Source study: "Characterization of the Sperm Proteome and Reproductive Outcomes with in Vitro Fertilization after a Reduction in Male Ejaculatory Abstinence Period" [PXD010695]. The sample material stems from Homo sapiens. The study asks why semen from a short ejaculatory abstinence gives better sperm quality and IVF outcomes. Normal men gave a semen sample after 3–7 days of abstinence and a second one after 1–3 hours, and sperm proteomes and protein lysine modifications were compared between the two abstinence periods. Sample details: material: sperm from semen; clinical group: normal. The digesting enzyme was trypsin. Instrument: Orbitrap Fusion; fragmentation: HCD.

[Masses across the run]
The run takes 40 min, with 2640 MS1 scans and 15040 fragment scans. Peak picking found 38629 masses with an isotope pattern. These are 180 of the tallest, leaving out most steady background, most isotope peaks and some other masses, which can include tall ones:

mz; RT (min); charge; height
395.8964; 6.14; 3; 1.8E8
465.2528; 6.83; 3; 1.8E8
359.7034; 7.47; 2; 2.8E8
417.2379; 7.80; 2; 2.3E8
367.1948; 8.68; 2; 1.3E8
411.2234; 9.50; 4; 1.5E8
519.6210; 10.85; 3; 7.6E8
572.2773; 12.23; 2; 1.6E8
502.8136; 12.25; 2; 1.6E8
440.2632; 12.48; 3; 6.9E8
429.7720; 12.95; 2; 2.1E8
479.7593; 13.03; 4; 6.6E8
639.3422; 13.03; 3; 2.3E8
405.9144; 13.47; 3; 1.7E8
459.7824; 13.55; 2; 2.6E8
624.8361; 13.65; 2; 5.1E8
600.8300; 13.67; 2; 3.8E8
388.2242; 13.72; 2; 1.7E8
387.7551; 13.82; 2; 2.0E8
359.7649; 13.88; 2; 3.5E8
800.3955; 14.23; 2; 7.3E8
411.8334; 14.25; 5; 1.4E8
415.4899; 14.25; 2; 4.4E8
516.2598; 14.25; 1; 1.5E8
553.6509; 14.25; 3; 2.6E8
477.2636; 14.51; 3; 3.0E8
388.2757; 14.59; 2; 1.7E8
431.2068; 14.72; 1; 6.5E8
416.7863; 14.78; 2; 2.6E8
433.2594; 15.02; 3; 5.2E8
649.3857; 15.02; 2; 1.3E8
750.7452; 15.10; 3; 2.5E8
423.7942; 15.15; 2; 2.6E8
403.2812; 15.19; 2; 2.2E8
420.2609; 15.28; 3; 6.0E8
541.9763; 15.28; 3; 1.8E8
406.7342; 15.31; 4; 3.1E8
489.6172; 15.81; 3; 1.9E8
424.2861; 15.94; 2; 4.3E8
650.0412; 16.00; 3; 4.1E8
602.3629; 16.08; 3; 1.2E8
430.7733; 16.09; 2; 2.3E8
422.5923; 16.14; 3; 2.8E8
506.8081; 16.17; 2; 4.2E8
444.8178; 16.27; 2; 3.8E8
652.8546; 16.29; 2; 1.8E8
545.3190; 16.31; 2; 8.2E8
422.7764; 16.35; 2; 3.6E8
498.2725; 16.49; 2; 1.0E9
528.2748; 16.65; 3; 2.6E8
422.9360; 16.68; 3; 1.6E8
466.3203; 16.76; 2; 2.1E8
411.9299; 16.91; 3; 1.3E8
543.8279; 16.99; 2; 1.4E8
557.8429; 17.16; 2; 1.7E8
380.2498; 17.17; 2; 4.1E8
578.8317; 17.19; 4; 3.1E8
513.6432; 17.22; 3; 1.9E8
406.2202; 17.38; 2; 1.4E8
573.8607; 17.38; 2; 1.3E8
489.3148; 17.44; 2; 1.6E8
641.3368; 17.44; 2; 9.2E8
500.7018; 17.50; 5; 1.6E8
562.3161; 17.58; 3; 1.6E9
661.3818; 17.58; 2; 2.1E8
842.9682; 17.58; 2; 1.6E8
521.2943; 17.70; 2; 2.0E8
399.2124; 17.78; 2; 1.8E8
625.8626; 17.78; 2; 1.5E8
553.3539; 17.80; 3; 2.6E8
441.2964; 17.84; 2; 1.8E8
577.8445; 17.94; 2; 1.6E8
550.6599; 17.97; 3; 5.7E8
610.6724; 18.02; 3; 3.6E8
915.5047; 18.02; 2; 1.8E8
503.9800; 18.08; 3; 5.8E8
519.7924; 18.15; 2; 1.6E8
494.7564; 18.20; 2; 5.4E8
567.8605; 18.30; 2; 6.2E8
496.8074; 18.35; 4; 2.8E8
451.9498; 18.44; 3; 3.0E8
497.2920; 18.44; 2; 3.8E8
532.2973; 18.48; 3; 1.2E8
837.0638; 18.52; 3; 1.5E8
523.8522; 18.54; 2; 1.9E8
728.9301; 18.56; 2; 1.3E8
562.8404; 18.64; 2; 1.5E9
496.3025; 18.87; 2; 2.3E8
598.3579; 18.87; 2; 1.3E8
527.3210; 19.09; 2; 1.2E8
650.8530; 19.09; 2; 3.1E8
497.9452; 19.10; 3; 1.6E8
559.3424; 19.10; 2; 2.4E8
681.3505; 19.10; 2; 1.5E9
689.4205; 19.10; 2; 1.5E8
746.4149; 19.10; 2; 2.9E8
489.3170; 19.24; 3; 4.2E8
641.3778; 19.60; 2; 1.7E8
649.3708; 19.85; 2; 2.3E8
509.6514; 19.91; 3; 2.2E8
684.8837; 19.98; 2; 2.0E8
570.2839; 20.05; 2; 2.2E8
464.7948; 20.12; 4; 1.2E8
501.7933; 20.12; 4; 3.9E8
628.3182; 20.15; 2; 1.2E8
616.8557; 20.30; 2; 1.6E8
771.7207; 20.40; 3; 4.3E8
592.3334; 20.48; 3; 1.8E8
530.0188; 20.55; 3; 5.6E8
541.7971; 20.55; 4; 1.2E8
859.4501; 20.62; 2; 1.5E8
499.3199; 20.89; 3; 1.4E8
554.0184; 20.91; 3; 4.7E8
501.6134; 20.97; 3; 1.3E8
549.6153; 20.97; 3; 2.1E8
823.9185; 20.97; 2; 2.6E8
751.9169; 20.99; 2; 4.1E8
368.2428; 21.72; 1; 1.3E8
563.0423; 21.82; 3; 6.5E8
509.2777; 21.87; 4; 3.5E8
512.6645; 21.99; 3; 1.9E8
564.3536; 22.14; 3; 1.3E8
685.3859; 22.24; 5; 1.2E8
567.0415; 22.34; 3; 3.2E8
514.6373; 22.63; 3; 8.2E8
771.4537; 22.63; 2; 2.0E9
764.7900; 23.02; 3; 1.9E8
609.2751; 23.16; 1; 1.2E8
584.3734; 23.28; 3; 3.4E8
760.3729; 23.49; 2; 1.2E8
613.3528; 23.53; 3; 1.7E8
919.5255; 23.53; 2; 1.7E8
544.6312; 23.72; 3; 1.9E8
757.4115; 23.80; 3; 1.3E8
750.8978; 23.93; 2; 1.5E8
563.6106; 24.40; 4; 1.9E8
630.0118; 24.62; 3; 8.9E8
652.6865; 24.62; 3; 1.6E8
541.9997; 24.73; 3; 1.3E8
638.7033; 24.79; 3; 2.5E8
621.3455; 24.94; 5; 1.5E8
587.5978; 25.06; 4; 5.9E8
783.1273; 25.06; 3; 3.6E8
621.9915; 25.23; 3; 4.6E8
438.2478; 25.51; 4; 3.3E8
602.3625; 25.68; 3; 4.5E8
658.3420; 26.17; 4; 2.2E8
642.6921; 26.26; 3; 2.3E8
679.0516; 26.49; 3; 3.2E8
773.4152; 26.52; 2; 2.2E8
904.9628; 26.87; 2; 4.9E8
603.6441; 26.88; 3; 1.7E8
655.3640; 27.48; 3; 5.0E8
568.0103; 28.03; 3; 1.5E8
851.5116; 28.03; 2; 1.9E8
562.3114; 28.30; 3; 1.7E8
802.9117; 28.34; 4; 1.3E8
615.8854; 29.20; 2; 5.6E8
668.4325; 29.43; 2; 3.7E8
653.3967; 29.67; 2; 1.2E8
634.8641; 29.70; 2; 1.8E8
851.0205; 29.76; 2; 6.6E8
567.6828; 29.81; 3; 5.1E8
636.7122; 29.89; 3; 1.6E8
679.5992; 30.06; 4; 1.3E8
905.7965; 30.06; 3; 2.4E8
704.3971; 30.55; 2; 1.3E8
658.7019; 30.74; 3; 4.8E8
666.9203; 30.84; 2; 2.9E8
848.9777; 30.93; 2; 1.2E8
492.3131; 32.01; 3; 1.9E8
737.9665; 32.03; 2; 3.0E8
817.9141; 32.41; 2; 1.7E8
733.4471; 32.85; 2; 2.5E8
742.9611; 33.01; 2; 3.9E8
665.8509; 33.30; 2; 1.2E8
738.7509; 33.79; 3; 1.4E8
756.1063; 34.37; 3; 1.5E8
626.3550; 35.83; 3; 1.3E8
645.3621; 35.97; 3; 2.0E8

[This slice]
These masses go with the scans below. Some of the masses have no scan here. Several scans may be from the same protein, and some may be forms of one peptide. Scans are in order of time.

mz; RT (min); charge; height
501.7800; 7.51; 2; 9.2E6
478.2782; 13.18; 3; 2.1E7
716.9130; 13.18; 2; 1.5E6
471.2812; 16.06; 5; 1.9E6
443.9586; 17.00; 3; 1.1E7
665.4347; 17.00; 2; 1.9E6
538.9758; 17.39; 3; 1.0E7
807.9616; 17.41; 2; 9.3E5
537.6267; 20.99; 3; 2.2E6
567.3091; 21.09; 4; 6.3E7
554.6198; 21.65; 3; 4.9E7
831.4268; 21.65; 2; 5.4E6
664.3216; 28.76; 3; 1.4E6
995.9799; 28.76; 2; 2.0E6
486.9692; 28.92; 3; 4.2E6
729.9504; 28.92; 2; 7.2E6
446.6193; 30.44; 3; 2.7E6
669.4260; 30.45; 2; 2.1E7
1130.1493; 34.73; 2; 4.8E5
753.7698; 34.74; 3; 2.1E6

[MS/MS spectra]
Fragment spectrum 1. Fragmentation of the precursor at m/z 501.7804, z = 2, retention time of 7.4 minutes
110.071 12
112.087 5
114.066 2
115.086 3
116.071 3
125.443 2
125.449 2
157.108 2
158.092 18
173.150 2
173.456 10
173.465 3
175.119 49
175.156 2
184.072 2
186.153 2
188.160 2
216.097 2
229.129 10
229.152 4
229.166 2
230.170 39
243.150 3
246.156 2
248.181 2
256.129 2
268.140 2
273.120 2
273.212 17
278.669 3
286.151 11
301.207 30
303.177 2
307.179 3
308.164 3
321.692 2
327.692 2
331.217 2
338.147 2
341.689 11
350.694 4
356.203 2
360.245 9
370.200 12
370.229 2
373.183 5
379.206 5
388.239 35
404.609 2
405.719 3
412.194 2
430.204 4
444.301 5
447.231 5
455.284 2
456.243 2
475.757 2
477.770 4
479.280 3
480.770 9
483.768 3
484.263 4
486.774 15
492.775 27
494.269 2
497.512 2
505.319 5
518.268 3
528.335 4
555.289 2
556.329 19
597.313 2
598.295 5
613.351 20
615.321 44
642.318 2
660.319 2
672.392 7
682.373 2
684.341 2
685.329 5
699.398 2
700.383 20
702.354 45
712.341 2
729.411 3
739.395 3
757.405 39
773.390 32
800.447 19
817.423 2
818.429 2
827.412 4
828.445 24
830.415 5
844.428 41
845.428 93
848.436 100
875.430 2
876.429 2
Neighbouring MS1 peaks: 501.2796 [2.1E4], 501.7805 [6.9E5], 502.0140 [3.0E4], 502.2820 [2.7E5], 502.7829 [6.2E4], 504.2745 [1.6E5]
Annotated peaks: y1 +R (175.119), y2 +A (246.156), y3 +G (303.177), y5 +GS (447.231), y6 +A (518.268), y7 +P (615.321), y7^2 (308.164), y8 +S (702.354), b1 +[TMT6plex]-A (301.207), b2 +S (388.239), b4 +PA (556.329), b5 +G (613.351), b6 +S (700.383), b7 +G (757.405), b8 +A (828.445), y1-18 (157.108), y1-17 (158.092), y2-17 (229.129), y3-17 (286.151), y4-17 (373.183), y5-17 (430.204), y7-18 (597.313), y7-17 (598.295), y8-18 (684.341), y8-17 (685.329), b2-18 (370.229), b6-18 (682.373), b7-18 (739.395), a1 (273.212), a2 (360.245), a4 (528.335), a6 (672.392), a7 (729.411), a8 (800.447), p-18^2 (492.775), int. AGS (216.097), int. SPA (256.129), int. AGSG (273.120), imm R-17 (112.087), tag ion (230.170)
Possible sequences:
1. [TMT6plex]-ASPAGSGAR 99%
Protein: Postacrosomal sheath WW domain-binding protein (WBP2NL, Q6ICG8)

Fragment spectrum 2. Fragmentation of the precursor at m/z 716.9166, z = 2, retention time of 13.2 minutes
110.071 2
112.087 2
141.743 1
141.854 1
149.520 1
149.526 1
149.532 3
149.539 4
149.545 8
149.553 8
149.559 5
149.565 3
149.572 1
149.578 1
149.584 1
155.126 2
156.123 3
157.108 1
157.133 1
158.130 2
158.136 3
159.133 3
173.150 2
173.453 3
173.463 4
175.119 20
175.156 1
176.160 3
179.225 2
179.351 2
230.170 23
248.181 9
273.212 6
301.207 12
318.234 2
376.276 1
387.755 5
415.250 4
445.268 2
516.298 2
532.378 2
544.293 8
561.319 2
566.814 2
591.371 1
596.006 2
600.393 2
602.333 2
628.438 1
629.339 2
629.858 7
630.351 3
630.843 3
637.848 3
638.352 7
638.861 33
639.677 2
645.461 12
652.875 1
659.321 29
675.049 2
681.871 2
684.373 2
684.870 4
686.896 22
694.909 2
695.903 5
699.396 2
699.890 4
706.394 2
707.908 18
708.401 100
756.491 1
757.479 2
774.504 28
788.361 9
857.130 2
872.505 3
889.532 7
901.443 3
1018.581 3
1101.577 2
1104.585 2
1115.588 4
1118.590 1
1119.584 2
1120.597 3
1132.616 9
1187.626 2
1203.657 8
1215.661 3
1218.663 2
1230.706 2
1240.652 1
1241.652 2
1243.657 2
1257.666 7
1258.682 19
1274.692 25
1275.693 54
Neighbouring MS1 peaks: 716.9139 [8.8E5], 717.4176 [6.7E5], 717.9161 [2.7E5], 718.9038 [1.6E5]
Annotated peaks: y1 +R (175.119), y2 +K[TMT6plex] (532.378), y3 +L (645.461), y4 +E (774.504), y4^2 (387.755), y5 +D (889.532), y5^2 (445.268), y6 +E (1018.581), y7 +N (1132.616), y7^2 (566.814), b1 +[TMT6plex]-A (301.207), b2 +N (415.250), b3 +E (544.293), b4 +D (659.321), b5 +E (788.361), b6 +L (901.443), b7^2 +K[TMT6plex] (629.858), y1-18 (157.108), y3-17 (628.438), y4-18 (756.491), y4-17 (757.479), y5-17 (872.505), y7-17 (1115.588), a1 (273.212), a3 (516.298), p-18^2 (707.908), p-17^2 (708.401), int. ELK[TMT6plex] (600.393), imm R-17 (112.087), tag ion (230.170)
Possible sequences:
1. [TMT6plex]-ANEDELK[TMT6plex]R 90%
Protein: 26S proteasome non-ATPase regulatory subunit 6 (PSMD6, Q15008)

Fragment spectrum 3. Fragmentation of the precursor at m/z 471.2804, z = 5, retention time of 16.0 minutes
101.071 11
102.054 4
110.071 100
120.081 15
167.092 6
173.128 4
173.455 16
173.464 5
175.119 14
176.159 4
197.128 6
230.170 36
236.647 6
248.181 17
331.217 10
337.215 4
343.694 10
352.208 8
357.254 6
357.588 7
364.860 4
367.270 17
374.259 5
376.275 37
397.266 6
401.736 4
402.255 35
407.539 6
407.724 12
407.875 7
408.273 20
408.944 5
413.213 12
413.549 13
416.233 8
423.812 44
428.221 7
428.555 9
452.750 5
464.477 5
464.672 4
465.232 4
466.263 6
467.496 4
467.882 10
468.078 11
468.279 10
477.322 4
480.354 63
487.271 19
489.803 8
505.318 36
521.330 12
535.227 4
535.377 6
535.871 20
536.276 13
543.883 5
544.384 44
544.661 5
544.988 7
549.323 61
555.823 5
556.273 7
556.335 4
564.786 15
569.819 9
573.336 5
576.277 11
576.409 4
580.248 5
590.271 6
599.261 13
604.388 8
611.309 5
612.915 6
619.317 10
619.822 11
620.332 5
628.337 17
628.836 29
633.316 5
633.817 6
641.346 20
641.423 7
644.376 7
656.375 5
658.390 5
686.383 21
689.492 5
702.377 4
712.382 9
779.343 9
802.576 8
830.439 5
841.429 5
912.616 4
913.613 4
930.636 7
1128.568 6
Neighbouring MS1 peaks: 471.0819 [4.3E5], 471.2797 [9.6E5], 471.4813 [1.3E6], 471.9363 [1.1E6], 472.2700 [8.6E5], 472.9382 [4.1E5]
Annotated peaks: y1 +K[TMT6plex] (376.275), y2^2 +K[TMT6plex] (367.270), y3^2 +L (423.812), y4^2 +L (480.354), y5^2 +Q (544.384), y6^2 +H (612.915), y6^3 (408.944), y7^2 +G (641.423), y10^3 +QEQ (556.335), b1 +[TMT6plex]-T (331.217), b2 +A (402.255), b3 +F (549.323), b4 +H (686.383), b4^2 (343.694), b5^2 +Q (407.724), b7^2 +EQ (536.276), b8 +G (1128.568), b8^2 (564.786), b9^2 +H (633.316), b10^3 +Q (465.232), y5-17^2 (535.871), b8-17^2 (556.273), a2 (374.259), a3 (521.330), a4 (658.390), imm Q (101.071), imm E (102.054), imm H (110.071), imm F (120.081), tag ion (230.170), b9^2 iso1 (633.817)
Possible sequences:
1. [TMT6plex]-TAFHQEQGHQLLK[TMT6plex]K[TMT6plex] 99%
Protein: Thiopurine S-methyltransferase (TPMT, P51580)

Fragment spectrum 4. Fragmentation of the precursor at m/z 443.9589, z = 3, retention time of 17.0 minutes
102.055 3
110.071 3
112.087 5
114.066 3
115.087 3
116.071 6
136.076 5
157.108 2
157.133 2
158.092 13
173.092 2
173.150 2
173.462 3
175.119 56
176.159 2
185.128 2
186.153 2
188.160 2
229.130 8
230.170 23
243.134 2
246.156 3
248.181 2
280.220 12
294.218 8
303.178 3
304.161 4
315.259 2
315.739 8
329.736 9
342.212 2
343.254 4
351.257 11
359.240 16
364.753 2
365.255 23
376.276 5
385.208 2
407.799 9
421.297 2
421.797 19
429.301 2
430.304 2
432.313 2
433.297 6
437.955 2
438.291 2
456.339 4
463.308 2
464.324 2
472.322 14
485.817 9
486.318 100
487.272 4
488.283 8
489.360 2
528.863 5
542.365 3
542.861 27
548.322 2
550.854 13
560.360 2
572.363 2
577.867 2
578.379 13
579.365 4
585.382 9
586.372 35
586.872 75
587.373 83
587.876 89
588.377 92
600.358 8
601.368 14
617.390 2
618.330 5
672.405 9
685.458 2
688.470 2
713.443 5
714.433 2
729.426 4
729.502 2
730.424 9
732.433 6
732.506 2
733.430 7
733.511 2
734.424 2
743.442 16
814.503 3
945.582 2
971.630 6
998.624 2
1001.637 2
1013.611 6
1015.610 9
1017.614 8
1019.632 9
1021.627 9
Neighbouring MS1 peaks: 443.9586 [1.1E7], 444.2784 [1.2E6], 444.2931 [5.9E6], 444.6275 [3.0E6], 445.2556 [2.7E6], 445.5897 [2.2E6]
Annotated peaks: y1 +R (175.119), y2 +A (246.156), y3 +I (359.240), y4 +E (488.283), y5 +I (601.368), y6 +A (672.405), y7 +A (743.442), b1^2 +[TMT6plex]-K[TMT6plex] (294.218), b2^2 +A (329.736), b3 +A (729.502), b3^2 (365.255), b4^2 +I (421.797), b5 +E (971.630), b5^2 (486.318), b6^2 +I (542.861), b7^2 +A (578.379), y1-18 (157.108), y1-17 (158.092), y2-17 (229.130), y3-17 (342.212), p-18^3 (437.955), int. AAIE (385.208), imm E (102.055), imm R-17 (112.087), tag ion (230.170), p-18^3 iso1 (438.291)
Possible sequences:
1. [TMT6plex]-K[TMT6plex]AAIEIAR 99%
Protein: Cilia- and flagella-associated protein 299 (CFAP299, Q6V702)

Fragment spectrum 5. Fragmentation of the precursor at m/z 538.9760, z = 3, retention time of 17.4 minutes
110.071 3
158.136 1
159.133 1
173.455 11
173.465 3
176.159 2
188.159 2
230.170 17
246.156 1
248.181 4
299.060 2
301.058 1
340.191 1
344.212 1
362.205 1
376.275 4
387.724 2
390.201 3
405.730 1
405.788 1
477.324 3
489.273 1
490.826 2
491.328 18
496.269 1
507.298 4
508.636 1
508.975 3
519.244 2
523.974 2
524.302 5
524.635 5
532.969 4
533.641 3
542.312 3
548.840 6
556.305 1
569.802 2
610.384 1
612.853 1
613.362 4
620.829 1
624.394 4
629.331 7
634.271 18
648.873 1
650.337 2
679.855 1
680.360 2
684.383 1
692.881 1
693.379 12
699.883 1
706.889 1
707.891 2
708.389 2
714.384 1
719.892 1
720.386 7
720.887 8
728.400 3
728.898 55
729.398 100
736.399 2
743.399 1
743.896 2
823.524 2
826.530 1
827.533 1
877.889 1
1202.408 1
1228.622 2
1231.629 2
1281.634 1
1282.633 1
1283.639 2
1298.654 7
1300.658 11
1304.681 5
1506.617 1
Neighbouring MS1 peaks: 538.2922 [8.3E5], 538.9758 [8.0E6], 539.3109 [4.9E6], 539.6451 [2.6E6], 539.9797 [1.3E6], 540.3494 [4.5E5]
Annotated peaks: y1 +K[TMT6plex] (376.275), y2 +T (477.324), y3 +F (624.394), y4^2 +K[TMT6plex] (491.328), y5^2 +D (548.840), y6^2 +E (613.362), b1 +[TMT6plex]-C[Carbamidomethyl] (390.201), b2 +E (519.244), b3 +D (634.271), b4^2 +K[TMT6plex] (496.269), b5^2 +F (569.802), a1 (362.205), p-18^3 (532.969), tag ion (230.170)
Possible sequences:
1. [TMT6plex]-C[Carbamidomethyl]EDK[TMT6plex]FTK[TMT6plex] 99%
Protein: Aldehyde oxidase (AOX1, Q06278) (or a close relative)

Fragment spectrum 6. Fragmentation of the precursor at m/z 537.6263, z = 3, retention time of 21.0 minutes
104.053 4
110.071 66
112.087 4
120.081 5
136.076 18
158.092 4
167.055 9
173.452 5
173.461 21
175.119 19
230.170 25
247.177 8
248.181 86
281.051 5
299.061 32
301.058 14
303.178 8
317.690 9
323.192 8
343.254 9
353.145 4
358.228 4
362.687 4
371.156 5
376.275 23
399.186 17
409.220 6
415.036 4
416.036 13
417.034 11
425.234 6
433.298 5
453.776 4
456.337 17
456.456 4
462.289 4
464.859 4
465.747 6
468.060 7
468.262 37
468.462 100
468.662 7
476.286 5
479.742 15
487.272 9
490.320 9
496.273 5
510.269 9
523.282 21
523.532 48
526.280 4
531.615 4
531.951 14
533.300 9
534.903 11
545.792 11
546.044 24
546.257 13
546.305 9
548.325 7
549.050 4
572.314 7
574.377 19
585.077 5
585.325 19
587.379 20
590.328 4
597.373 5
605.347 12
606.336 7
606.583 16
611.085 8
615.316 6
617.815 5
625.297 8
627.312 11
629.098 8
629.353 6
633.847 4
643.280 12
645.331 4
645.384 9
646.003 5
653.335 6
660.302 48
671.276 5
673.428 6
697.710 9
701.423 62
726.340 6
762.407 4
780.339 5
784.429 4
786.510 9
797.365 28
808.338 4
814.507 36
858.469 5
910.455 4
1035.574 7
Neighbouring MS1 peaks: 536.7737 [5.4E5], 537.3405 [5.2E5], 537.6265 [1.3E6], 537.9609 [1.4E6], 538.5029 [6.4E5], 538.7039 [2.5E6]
Annotated peaks: y1 +R (175.119), y3 +AG (303.178), y5 +NE (546.257), y6 +N (660.302), y7 +H (797.365), y7^2 (399.186), y8 +L (910.455), b1 +[TMT6plex]-I (343.254), b2 +L (456.337), b3 +M (587.379), b4 +N (701.423), b5 +L (814.507), b6^2 +H (476.286), b8^2 +NN (590.328), y1-17 (158.092), y6-17 (643.280), y7-17 (780.339), a4 (673.428), a5 (786.510), p-17^3 (531.951), imm M (104.053), imm H (110.071), imm R-17 (112.087), tag ion (230.170)
Possible sequences:
1. [TMT6plex]-ILMNLHNNEAGR 99%
Protein: Protein Wnt-5a (WNT5A, P41221)
Probably co-isolated: [TMT6plex]-HEMPPHIYAITDTAYR (4+, m/z 536.78): y3 (409.220), b2 (496.273), y4 (510.269), y5 (625.297), b3 (627.312), y6 (726.340)

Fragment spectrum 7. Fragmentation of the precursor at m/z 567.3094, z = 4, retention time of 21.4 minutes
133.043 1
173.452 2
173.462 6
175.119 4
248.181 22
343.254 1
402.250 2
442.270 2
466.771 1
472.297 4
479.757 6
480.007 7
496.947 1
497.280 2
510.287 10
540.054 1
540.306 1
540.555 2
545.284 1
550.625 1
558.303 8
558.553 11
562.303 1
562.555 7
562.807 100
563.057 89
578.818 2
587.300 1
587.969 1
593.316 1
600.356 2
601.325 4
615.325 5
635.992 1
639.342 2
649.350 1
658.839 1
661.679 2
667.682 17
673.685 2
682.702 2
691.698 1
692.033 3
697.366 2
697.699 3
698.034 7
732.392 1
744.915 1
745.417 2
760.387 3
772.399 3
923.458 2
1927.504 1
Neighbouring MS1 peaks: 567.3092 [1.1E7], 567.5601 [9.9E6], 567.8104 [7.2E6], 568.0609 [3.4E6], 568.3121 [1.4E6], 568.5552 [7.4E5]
Annotated peaks: no ion series assigned
Possible sequences: no reliable match

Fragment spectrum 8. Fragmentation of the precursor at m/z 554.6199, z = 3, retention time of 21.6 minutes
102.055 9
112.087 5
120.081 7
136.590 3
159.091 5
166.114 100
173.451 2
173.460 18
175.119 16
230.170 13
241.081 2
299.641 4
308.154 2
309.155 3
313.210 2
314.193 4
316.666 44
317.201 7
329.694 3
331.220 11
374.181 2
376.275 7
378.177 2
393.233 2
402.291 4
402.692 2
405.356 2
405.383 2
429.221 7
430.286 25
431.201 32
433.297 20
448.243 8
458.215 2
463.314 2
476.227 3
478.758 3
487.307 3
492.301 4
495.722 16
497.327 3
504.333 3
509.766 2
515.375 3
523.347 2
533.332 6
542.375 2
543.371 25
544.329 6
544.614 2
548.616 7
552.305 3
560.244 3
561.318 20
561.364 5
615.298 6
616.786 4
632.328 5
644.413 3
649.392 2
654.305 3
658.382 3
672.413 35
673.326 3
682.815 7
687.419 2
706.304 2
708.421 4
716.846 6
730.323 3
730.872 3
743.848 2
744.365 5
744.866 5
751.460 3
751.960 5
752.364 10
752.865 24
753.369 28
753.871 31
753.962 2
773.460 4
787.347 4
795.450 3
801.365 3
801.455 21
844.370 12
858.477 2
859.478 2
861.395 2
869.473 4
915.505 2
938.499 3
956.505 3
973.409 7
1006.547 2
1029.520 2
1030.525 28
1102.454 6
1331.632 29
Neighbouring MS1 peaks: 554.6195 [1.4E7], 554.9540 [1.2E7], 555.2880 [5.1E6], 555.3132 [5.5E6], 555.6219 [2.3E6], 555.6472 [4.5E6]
Annotated peaks: y1 +R (175.119), y2 +R (331.220), y2^2 (166.114), y4 +WD (632.328), y4^2 (316.666), y5^2 +D (374.181), y6^2 +G (402.692), y7 +G (861.395), y7^2 (431.201), y8^2 +E (495.722), y9^2 +E (560.244), y10^2 +I (616.786), y11^2 +L (673.326), b1 +[TMT6plex]-S (317.201), b2 +L (430.286), b3 +I (543.371), b4 +E (672.413), b5 +E (801.455), b6 +G (858.477), b7 +G (915.505), b8 +D (1030.525), b10 +WD (1331.632), b11^2 +R (744.365), y2-18 (313.210), y2-17 (314.193), y3-17 (429.221), y4-17 (615.298), y4-17^2 (308.154), y5-17 (730.323), y6-17 (787.347), y7-17 (844.370), y8-17 (973.409), y9-17 (1102.454), a2 (402.291), a3 (515.375), a5 (773.460), p-18^3 (548.616), int. WDR (458.215), imm E (102.055), imm R-17 (112.087), imm W (159.091), tag ion (230.170), b11^2 iso1 (744.866), b6 iso1 (859.478)
Possible sequences:
1. [TMT6plex]-SLIEEGGDWDRR 99%
Protein: 26S proteasome non-ATPase regulatory subunit 6 (PSMD6, Q15008)
Probably co-isolated: [TMT6plex]-AM[Oxidation]LPPNSFQGK[TMT6plex] (3+, m/z 555.31): y1 (376.275), y2 (433.297), b2 (448.243), b4 (658.382), y4 (708.421), y5 (795.450), b6 (869.473), b7 (956.505), y7 (1006.547)

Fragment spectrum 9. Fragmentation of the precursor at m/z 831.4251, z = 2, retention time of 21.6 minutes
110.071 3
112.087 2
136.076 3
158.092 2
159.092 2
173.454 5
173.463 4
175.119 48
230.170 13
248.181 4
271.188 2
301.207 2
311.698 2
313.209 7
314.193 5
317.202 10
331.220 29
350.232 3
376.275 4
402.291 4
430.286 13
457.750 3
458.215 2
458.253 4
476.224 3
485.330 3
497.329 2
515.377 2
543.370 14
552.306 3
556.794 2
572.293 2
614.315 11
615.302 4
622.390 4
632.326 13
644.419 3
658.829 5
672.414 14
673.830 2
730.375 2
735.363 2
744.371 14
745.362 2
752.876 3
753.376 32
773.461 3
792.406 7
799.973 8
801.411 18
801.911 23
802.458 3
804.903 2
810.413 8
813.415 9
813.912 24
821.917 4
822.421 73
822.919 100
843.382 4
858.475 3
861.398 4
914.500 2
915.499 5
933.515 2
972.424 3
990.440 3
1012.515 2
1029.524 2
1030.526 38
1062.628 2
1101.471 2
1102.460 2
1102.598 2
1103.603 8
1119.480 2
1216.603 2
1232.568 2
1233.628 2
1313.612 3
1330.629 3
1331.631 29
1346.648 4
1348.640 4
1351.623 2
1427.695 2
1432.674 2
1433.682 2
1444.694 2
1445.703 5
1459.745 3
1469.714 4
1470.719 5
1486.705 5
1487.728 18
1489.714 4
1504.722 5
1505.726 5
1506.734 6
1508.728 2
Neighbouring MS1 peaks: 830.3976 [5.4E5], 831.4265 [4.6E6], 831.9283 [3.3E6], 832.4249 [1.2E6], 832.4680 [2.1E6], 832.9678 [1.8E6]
The same neutral mass as scan 8, at another charge and at about the same time. Recurring here: scan 8's b7, b8, b10, b11^2, y1, y2, y4 and y7.
Annotated peaks: y1 +R (175.119), y2 +R (331.220), y4 +WD (632.326), y7 +GGD (861.398), y8 +E (990.440), y9 +E (1119.480), y10 +I (1232.568), b1 +[TMT6plex]-S (317.202), b2 +L (430.286), b3 +I (543.370), b4 +E (672.414), b6 +EG (858.475), b7 +G (915.499), b8 +D (1030.526), b9 +W (1216.603), b10 +D (1331.631), b11 +R (1487.728), b11^2 (744.371), y1-17 (158.092), y2-18 (313.209), y2-17 (314.193), y4-18 (614.315), y4-17 (615.302), y7-18 (843.382), y8-18 (972.424), y9-18 (1101.471), y9-17 (1102.460), b8-18 (1012.515), b10-18 (1313.612), b11-18 (1469.714), b11-17 (1470.719), b11-18^2 (735.363), a2 (402.291), a3 (515.377), a4 (644.419), a11 (1459.745), p-18^2 (822.421), p-17^2 (822.919), int. WDR (458.215), imm R-17 (112.087), imm W (159.092), tag ion (230.170)
Possible sequences:
1. [TMT6plex]-SLIEEGGDWDRR 99%
Protein: 26S proteasome non-ATPase regulatory subunit 6 (PSMD6, Q15008)

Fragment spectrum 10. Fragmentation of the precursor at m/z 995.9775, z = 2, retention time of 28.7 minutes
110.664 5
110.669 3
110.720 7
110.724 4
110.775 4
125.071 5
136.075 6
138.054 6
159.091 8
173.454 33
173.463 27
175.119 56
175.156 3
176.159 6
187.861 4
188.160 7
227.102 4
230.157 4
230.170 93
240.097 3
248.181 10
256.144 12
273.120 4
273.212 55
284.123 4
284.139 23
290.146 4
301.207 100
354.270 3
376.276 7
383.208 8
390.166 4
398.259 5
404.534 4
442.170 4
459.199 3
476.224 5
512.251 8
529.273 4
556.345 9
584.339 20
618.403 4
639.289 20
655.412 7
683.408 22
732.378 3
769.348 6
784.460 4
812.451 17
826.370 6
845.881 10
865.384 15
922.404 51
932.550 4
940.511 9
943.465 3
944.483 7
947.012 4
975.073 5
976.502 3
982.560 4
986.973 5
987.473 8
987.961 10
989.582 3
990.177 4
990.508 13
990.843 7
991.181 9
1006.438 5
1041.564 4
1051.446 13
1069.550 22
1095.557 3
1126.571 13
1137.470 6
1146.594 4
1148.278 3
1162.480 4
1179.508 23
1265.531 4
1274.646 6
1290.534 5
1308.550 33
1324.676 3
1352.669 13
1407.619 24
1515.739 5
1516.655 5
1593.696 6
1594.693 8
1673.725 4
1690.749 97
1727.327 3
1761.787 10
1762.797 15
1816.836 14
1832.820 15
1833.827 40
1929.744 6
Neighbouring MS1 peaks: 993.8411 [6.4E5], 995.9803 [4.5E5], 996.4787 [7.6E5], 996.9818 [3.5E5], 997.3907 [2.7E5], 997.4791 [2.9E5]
Annotated peaks: y1 +R (175.119), y2 +D (290.146), y3 +W (476.224), y4 +Y (639.289), y6 +PE (865.384), y7 +G (922.404), y8 +E (1051.446), y9 +Q (1179.508), y10 +E (1308.550), y11 +V (1407.619), y12 +W (1593.696), y13 +P (1690.749), y13^2 (845.881), b1 +[TMT6plex]-A (301.207), b2 +P (398.259), b3 +W (584.339), b4 +V (683.408), b5 +E (812.451), b6 +Q (940.511), b7 +E (1069.550), b8 +G (1126.571), b10 +PE (1352.669), b11 +Y (1515.739), b13 +WD (1816.836), y2-17 (273.120), y3-17 (459.199), y9-17 (1162.480), y10-18 (1290.534), y13-17 (1673.725), a1 (273.212), a3 (556.345), a4 (655.412), a5 (784.460), a7 (1041.564), a10 (1324.676), p-18^2 (986.973), p-17^2 (987.473), int. PE (227.102), int. PW-28 (256.144), int. EGP (284.123), int. PW (284.139), int. PWV (383.208), int. PEY (390.166), int. PWVE (512.251), int. PWVEQE (769.348), imm Y (136.075), imm W (159.091), tag ion (230.170), y12 iso1 (1594.693)
Possible sequences:
1. [TMT6plex]-APWVEQEGPEYWDR 99%
Protein: HLA class I histocompatibility antigen, C alpha chain (HLA-C, P10321)

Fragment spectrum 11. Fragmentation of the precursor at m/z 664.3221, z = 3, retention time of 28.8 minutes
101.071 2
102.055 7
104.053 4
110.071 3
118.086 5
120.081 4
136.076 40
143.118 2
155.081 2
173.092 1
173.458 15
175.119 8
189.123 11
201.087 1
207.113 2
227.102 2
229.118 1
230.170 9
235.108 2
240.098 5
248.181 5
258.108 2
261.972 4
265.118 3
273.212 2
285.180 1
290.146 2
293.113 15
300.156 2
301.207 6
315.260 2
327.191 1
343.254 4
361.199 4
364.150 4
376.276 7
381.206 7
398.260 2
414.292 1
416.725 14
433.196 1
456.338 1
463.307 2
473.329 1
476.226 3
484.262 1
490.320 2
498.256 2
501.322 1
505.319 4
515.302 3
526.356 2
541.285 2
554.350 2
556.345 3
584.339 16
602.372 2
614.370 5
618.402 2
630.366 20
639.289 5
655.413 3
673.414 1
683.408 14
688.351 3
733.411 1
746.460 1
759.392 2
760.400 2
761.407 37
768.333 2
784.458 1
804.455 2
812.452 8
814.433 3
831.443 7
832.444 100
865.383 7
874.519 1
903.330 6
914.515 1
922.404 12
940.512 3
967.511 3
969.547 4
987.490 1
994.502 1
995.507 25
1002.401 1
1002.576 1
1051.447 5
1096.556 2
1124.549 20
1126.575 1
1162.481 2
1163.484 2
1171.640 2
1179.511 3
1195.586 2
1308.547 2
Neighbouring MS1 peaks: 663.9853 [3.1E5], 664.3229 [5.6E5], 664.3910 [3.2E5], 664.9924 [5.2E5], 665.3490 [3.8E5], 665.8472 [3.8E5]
Same neutral mass as scan 10, in a different charge state and at about the same time. The peaks in common include that scan's y2, y3, y4, y6, y7, y8, y9 and y10.
Annotated peaks: y1 +R (175.119), y2 +D (290.146), y3 +W (476.226), y4 +Y (639.289), y5 +E (768.333), y6 +P (865.383), y6^2 (433.196), y7 +G (922.404), y8 +E (1051.447), y9 +Q (1179.511), y10 +E (1308.547), b1 +[TMT6plex]-A (301.207), b2 +P (398.260), b3 +W (584.339), b4 +V (683.408), b5 +E (812.452), b6 +Q (940.512), b8 +EG (1126.575), y9-17 (1162.481), a1 (273.212), a3 (556.345), a4 (655.413), a5 (784.458), imm Q (101.071), imm E (102.055), imm Y (136.076), tag ion (230.170), y9-17 iso1 (1163.484)
Possible sequences:
1. [TMT6plex]-APWVEQEGPEYWDR 99%
Protein: HLA class I histocompatibility antigen, C alpha chain (HLA-C, P10321)

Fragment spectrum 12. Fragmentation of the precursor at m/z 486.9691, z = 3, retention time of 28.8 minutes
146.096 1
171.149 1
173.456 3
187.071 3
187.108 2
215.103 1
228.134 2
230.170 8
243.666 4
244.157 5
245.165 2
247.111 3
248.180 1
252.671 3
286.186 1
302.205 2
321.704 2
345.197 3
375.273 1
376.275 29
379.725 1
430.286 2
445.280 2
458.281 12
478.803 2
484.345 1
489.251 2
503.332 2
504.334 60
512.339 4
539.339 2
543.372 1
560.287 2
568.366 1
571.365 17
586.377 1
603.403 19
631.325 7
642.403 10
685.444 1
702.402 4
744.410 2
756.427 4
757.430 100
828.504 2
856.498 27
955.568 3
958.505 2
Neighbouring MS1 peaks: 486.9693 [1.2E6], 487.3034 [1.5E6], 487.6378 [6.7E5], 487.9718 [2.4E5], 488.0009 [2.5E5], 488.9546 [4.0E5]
Annotated peaks: y1 +K[TMT6plex] (376.275), y2 +Q (504.334), y2^2 (252.671), y3 +V (603.403), y3^2 (302.205), b1 +[TMT6plex]-D (345.197), b2 +I (458.281), b3 +L (571.365), b4 +A (642.403), b5 +D (757.430), b6 +V (856.498), b7 +V (955.568), y2-17^2 (244.157), y3-17 (586.377), y4-17 (685.444), a2 (430.286), a3 (543.372), a6 (828.504), int. AD (187.071), int. DV-28 (187.108), int. DV (215.103), int. VQ (228.134), tag ion (230.170)
Possible sequences:
1. [TMT6plex]-DILADVVQK[TMT6plex] 99%
Protein: Aldehyde oxidase (AOX1, Q06278)

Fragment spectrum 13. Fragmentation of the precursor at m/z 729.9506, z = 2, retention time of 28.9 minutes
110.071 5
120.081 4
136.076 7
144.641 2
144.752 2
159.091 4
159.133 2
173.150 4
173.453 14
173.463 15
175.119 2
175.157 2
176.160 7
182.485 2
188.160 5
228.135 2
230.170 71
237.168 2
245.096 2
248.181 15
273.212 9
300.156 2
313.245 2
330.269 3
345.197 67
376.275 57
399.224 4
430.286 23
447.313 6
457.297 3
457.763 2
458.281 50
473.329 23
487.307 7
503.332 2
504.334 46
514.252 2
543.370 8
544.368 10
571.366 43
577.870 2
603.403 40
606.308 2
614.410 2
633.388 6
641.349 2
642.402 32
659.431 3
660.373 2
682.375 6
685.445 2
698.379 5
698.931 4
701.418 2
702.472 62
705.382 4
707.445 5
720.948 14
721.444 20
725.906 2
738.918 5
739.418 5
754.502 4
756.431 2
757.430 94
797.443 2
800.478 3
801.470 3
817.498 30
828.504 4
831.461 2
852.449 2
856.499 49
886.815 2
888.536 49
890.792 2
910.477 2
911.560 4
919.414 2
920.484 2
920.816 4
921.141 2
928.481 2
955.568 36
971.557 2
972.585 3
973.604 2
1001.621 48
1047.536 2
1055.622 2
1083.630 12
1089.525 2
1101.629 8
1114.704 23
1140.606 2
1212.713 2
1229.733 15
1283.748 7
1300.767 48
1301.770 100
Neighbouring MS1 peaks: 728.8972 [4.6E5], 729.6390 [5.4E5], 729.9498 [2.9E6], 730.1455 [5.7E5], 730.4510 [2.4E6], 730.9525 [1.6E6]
Same neutral mass as scan 12, in a different charge state and at about the same time. Shared peaks include that scan's b3, b4, b5, b6, b7, y1, y2 and y3.
Annotated peaks: y1 +K[TMT6plex] (376.275), y2 +Q (504.334), y3 +V (603.403), y4 +V (702.472), y5 +D (817.498), y6 +A (888.536), y7 +L (1001.621), y8 +I (1114.704), b1 +[TMT6plex]-D (345.197), b2 +I (458.281), b3 +L (571.366), b4 +A (642.402), b5 +D (757.430), b6 +V (856.499), b7 +V (955.568), b8 +Q (1083.630), y2-17 (487.307), y4-17 (685.445), y5-17 (800.478), b5-18 (739.418), a2 (430.286), a3 (543.370), a4 (614.410), a6 (828.504), p-18^2 (720.948), p-17^2 (721.444), int. VQ (228.135), int. LAD (300.156), int. LADV (399.224), tag ion (230.170)
Possible sequences:
1. [TMT6plex]-DILADVVQK[TMT6plex] 99%
Protein: Aldehyde oxidase (AOX1, Q06278)

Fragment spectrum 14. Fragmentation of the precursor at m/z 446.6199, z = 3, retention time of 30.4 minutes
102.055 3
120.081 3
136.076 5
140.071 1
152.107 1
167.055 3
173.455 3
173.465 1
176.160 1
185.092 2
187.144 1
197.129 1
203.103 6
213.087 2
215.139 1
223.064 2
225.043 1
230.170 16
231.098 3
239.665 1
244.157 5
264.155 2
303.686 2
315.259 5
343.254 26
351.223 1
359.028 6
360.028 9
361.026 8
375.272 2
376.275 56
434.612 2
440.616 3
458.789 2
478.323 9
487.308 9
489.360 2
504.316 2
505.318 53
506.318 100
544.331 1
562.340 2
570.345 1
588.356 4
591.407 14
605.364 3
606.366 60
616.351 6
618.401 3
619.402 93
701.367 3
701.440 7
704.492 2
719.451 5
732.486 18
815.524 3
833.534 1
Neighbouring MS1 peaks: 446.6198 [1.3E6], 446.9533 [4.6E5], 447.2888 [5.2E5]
Annotated peaks: y1 +K[TMT6plex] (376.275), y2 +E (505.318), y3 +T (606.366), y3^2 (303.686), y4 +L (719.451), b1 +[TMT6plex]-L (343.254), b2 +Y (506.318), b3 +L (619.402), b4 +L (732.486), b5 +T (833.534), y2-18 (487.308), y2-18^2 (244.157), y3-18 (588.356), y4-18 (701.440), y4-18^2 (351.223), b5-18 (815.524), a1 (315.259), a2 (478.323), a3 (591.407), a4 (704.492), p-18^3 (440.616), int. LT-28 (187.144), int. LT-18 (197.129), int. TE-28 (203.103), int. TE-18 (213.087), int. LT (215.139), int. TE (231.098), imm E (102.055), imm Y (136.076), tag ion (230.170)
Possible sequences:
1. [TMT6plex]-LYLLTEK[TMT6plex] 99%
Protein: Thiopurine S-methyltransferase (TPMT, P51580)

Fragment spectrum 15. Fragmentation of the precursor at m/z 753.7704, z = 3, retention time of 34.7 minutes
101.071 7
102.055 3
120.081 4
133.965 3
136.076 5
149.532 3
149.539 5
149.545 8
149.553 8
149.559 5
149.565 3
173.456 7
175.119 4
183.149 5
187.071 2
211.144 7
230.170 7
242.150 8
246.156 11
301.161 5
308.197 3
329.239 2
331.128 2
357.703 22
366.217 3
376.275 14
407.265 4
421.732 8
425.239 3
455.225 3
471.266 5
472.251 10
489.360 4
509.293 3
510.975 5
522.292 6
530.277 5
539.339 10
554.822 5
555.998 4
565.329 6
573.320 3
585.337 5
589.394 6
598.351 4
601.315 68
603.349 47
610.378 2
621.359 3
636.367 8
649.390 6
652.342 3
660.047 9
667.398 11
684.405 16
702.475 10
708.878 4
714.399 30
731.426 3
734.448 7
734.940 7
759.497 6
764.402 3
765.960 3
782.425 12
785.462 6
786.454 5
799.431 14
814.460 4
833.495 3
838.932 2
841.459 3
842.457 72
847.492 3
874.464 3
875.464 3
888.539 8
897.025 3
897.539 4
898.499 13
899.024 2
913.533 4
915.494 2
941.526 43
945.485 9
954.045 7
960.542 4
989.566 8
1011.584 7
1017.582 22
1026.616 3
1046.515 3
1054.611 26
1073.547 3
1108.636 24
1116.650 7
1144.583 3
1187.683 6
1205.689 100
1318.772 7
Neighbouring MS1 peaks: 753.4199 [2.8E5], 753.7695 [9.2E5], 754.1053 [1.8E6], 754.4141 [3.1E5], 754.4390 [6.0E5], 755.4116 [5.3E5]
Annotated peaks: y1 +R (175.119), y2 +A (246.156), y4 +PE (472.251), y5 +I (585.337), y6 +V (684.405), y7 +D (799.431), y8 +V (898.499), y9 +L (1011.584), y10 +P (1108.636), y10^2 (554.822), y11 +P (1205.689), y11^2 (603.349), y12 +L (1318.772), b4 (530.277), b5 +A (601.315), b6 +L (714.399), b7 +Q (842.457), b8 +V (941.526), b9 +L (1054.611), y4-17 (455.225), y11-18 (1187.683), a5 (573.320), a7 (814.460), a8 (913.533), a9 (1026.616), int. LP-28 (183.149), int. GE (187.071), int. LP (211.144), int. LQ (242.150), int. LPP (308.197), int. VLPP (407.265), int. PLVD (425.239), int. PPLVD (522.292), int. PPLVDV (621.359), imm Q (101.071), imm E (102.055), tag ion (230.170)
Possible sequences:
1. [TMT6plex]-GGEGALQVLPPLVDVIPEAR 99%
Protein: Intraflagellar transport protein 56 (IFT56, A0AVF1)

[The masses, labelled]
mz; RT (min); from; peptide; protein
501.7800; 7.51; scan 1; [TMT6plex]-ASPAGSGAR; WBP2NL
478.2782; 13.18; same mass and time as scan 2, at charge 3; [TMT6plex]-ANEDELK[TMT6plex]R; PSMD6
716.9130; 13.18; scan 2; [TMT6plex]-ANEDELK[TMT6plex]R; PSMD6
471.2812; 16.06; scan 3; [TMT6plex]-TAFHQEQGHQLLK[TMT6plex]K[TMT6plex]; TPMT
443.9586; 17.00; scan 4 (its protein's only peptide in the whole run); [TMT6plex]-K[TMT6plex]AAIEIAR; CFAP299 (rests on one peptide)
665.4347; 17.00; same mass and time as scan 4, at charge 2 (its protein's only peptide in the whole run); [TMT6plex]-K[TMT6plex]AAIEIAR; CFAP299 (rests on one peptide)
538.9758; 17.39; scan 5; [TMT6plex]-C[Carbamidomethyl]EDK[TMT6plex]FTK[TMT6plex]; AOX1 (or a close relative)
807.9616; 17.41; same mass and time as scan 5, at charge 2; [TMT6plex]-C[Carbamidomethyl]EDK[TMT6plex]FTK[TMT6plex]; AOX1 (or a close relative)
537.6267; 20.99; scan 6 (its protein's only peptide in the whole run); [TMT6plex]-ILMNLHNNEAGR; WNT5A (rests on one peptide)
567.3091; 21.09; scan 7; unassigned; -
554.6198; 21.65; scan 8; [TMT6plex]-SLIEEGGDWDRR; PSMD6
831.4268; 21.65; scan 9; [TMT6plex]-SLIEEGGDWDRR; PSMD6
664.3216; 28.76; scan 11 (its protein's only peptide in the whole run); [TMT6plex]-APWVEQEGPEYWDR; HLA-C (rests on one peptide)
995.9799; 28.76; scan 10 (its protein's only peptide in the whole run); [TMT6plex]-APWVEQEGPEYWDR; HLA-C (rests on one peptide)
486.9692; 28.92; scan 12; [TMT6plex]-DILADVVQK[TMT6plex]; AOX1
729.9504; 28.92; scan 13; [TMT6plex]-DILADVVQK[TMT6plex]; AOX1
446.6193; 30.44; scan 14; [TMT6plex]-LYLLTEK[TMT6plex]; TPMT
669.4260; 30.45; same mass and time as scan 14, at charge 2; [TMT6plex]-LYLLTEK[TMT6plex]; TPMT
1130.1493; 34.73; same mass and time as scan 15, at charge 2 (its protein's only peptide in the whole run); [TMT6plex]-GGEGALQVLPPLVDVIPEAR; IFT56 (rests on one peptide)
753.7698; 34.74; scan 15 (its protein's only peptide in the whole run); [TMT6plex]-GGEGALQVLPPLVDVIPEAR; IFT56 (rests on one peptide)

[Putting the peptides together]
- Scans 2, 8 and 9: 2 peptides of 26S proteasome non-ATPase regulatory subunit 6 (PSMD6, Q15008). These scans cover residues 76-83 and 166-177 of its 389 residues.
- Scans 3 and 14: 2 peptides of Thiopurine S-methyltransferase (TPMT, P51580). These scans cover residues 38-51 and 239-245 of its 245 residues.
- Scans 5, 12 and 13: 2 peptides of Aldehyde oxidase (AOX1, Q06278). These scans cover residues 317-325 and 1315-1321 of its 1338 residues. 1 of the peptides could also come from a close relative.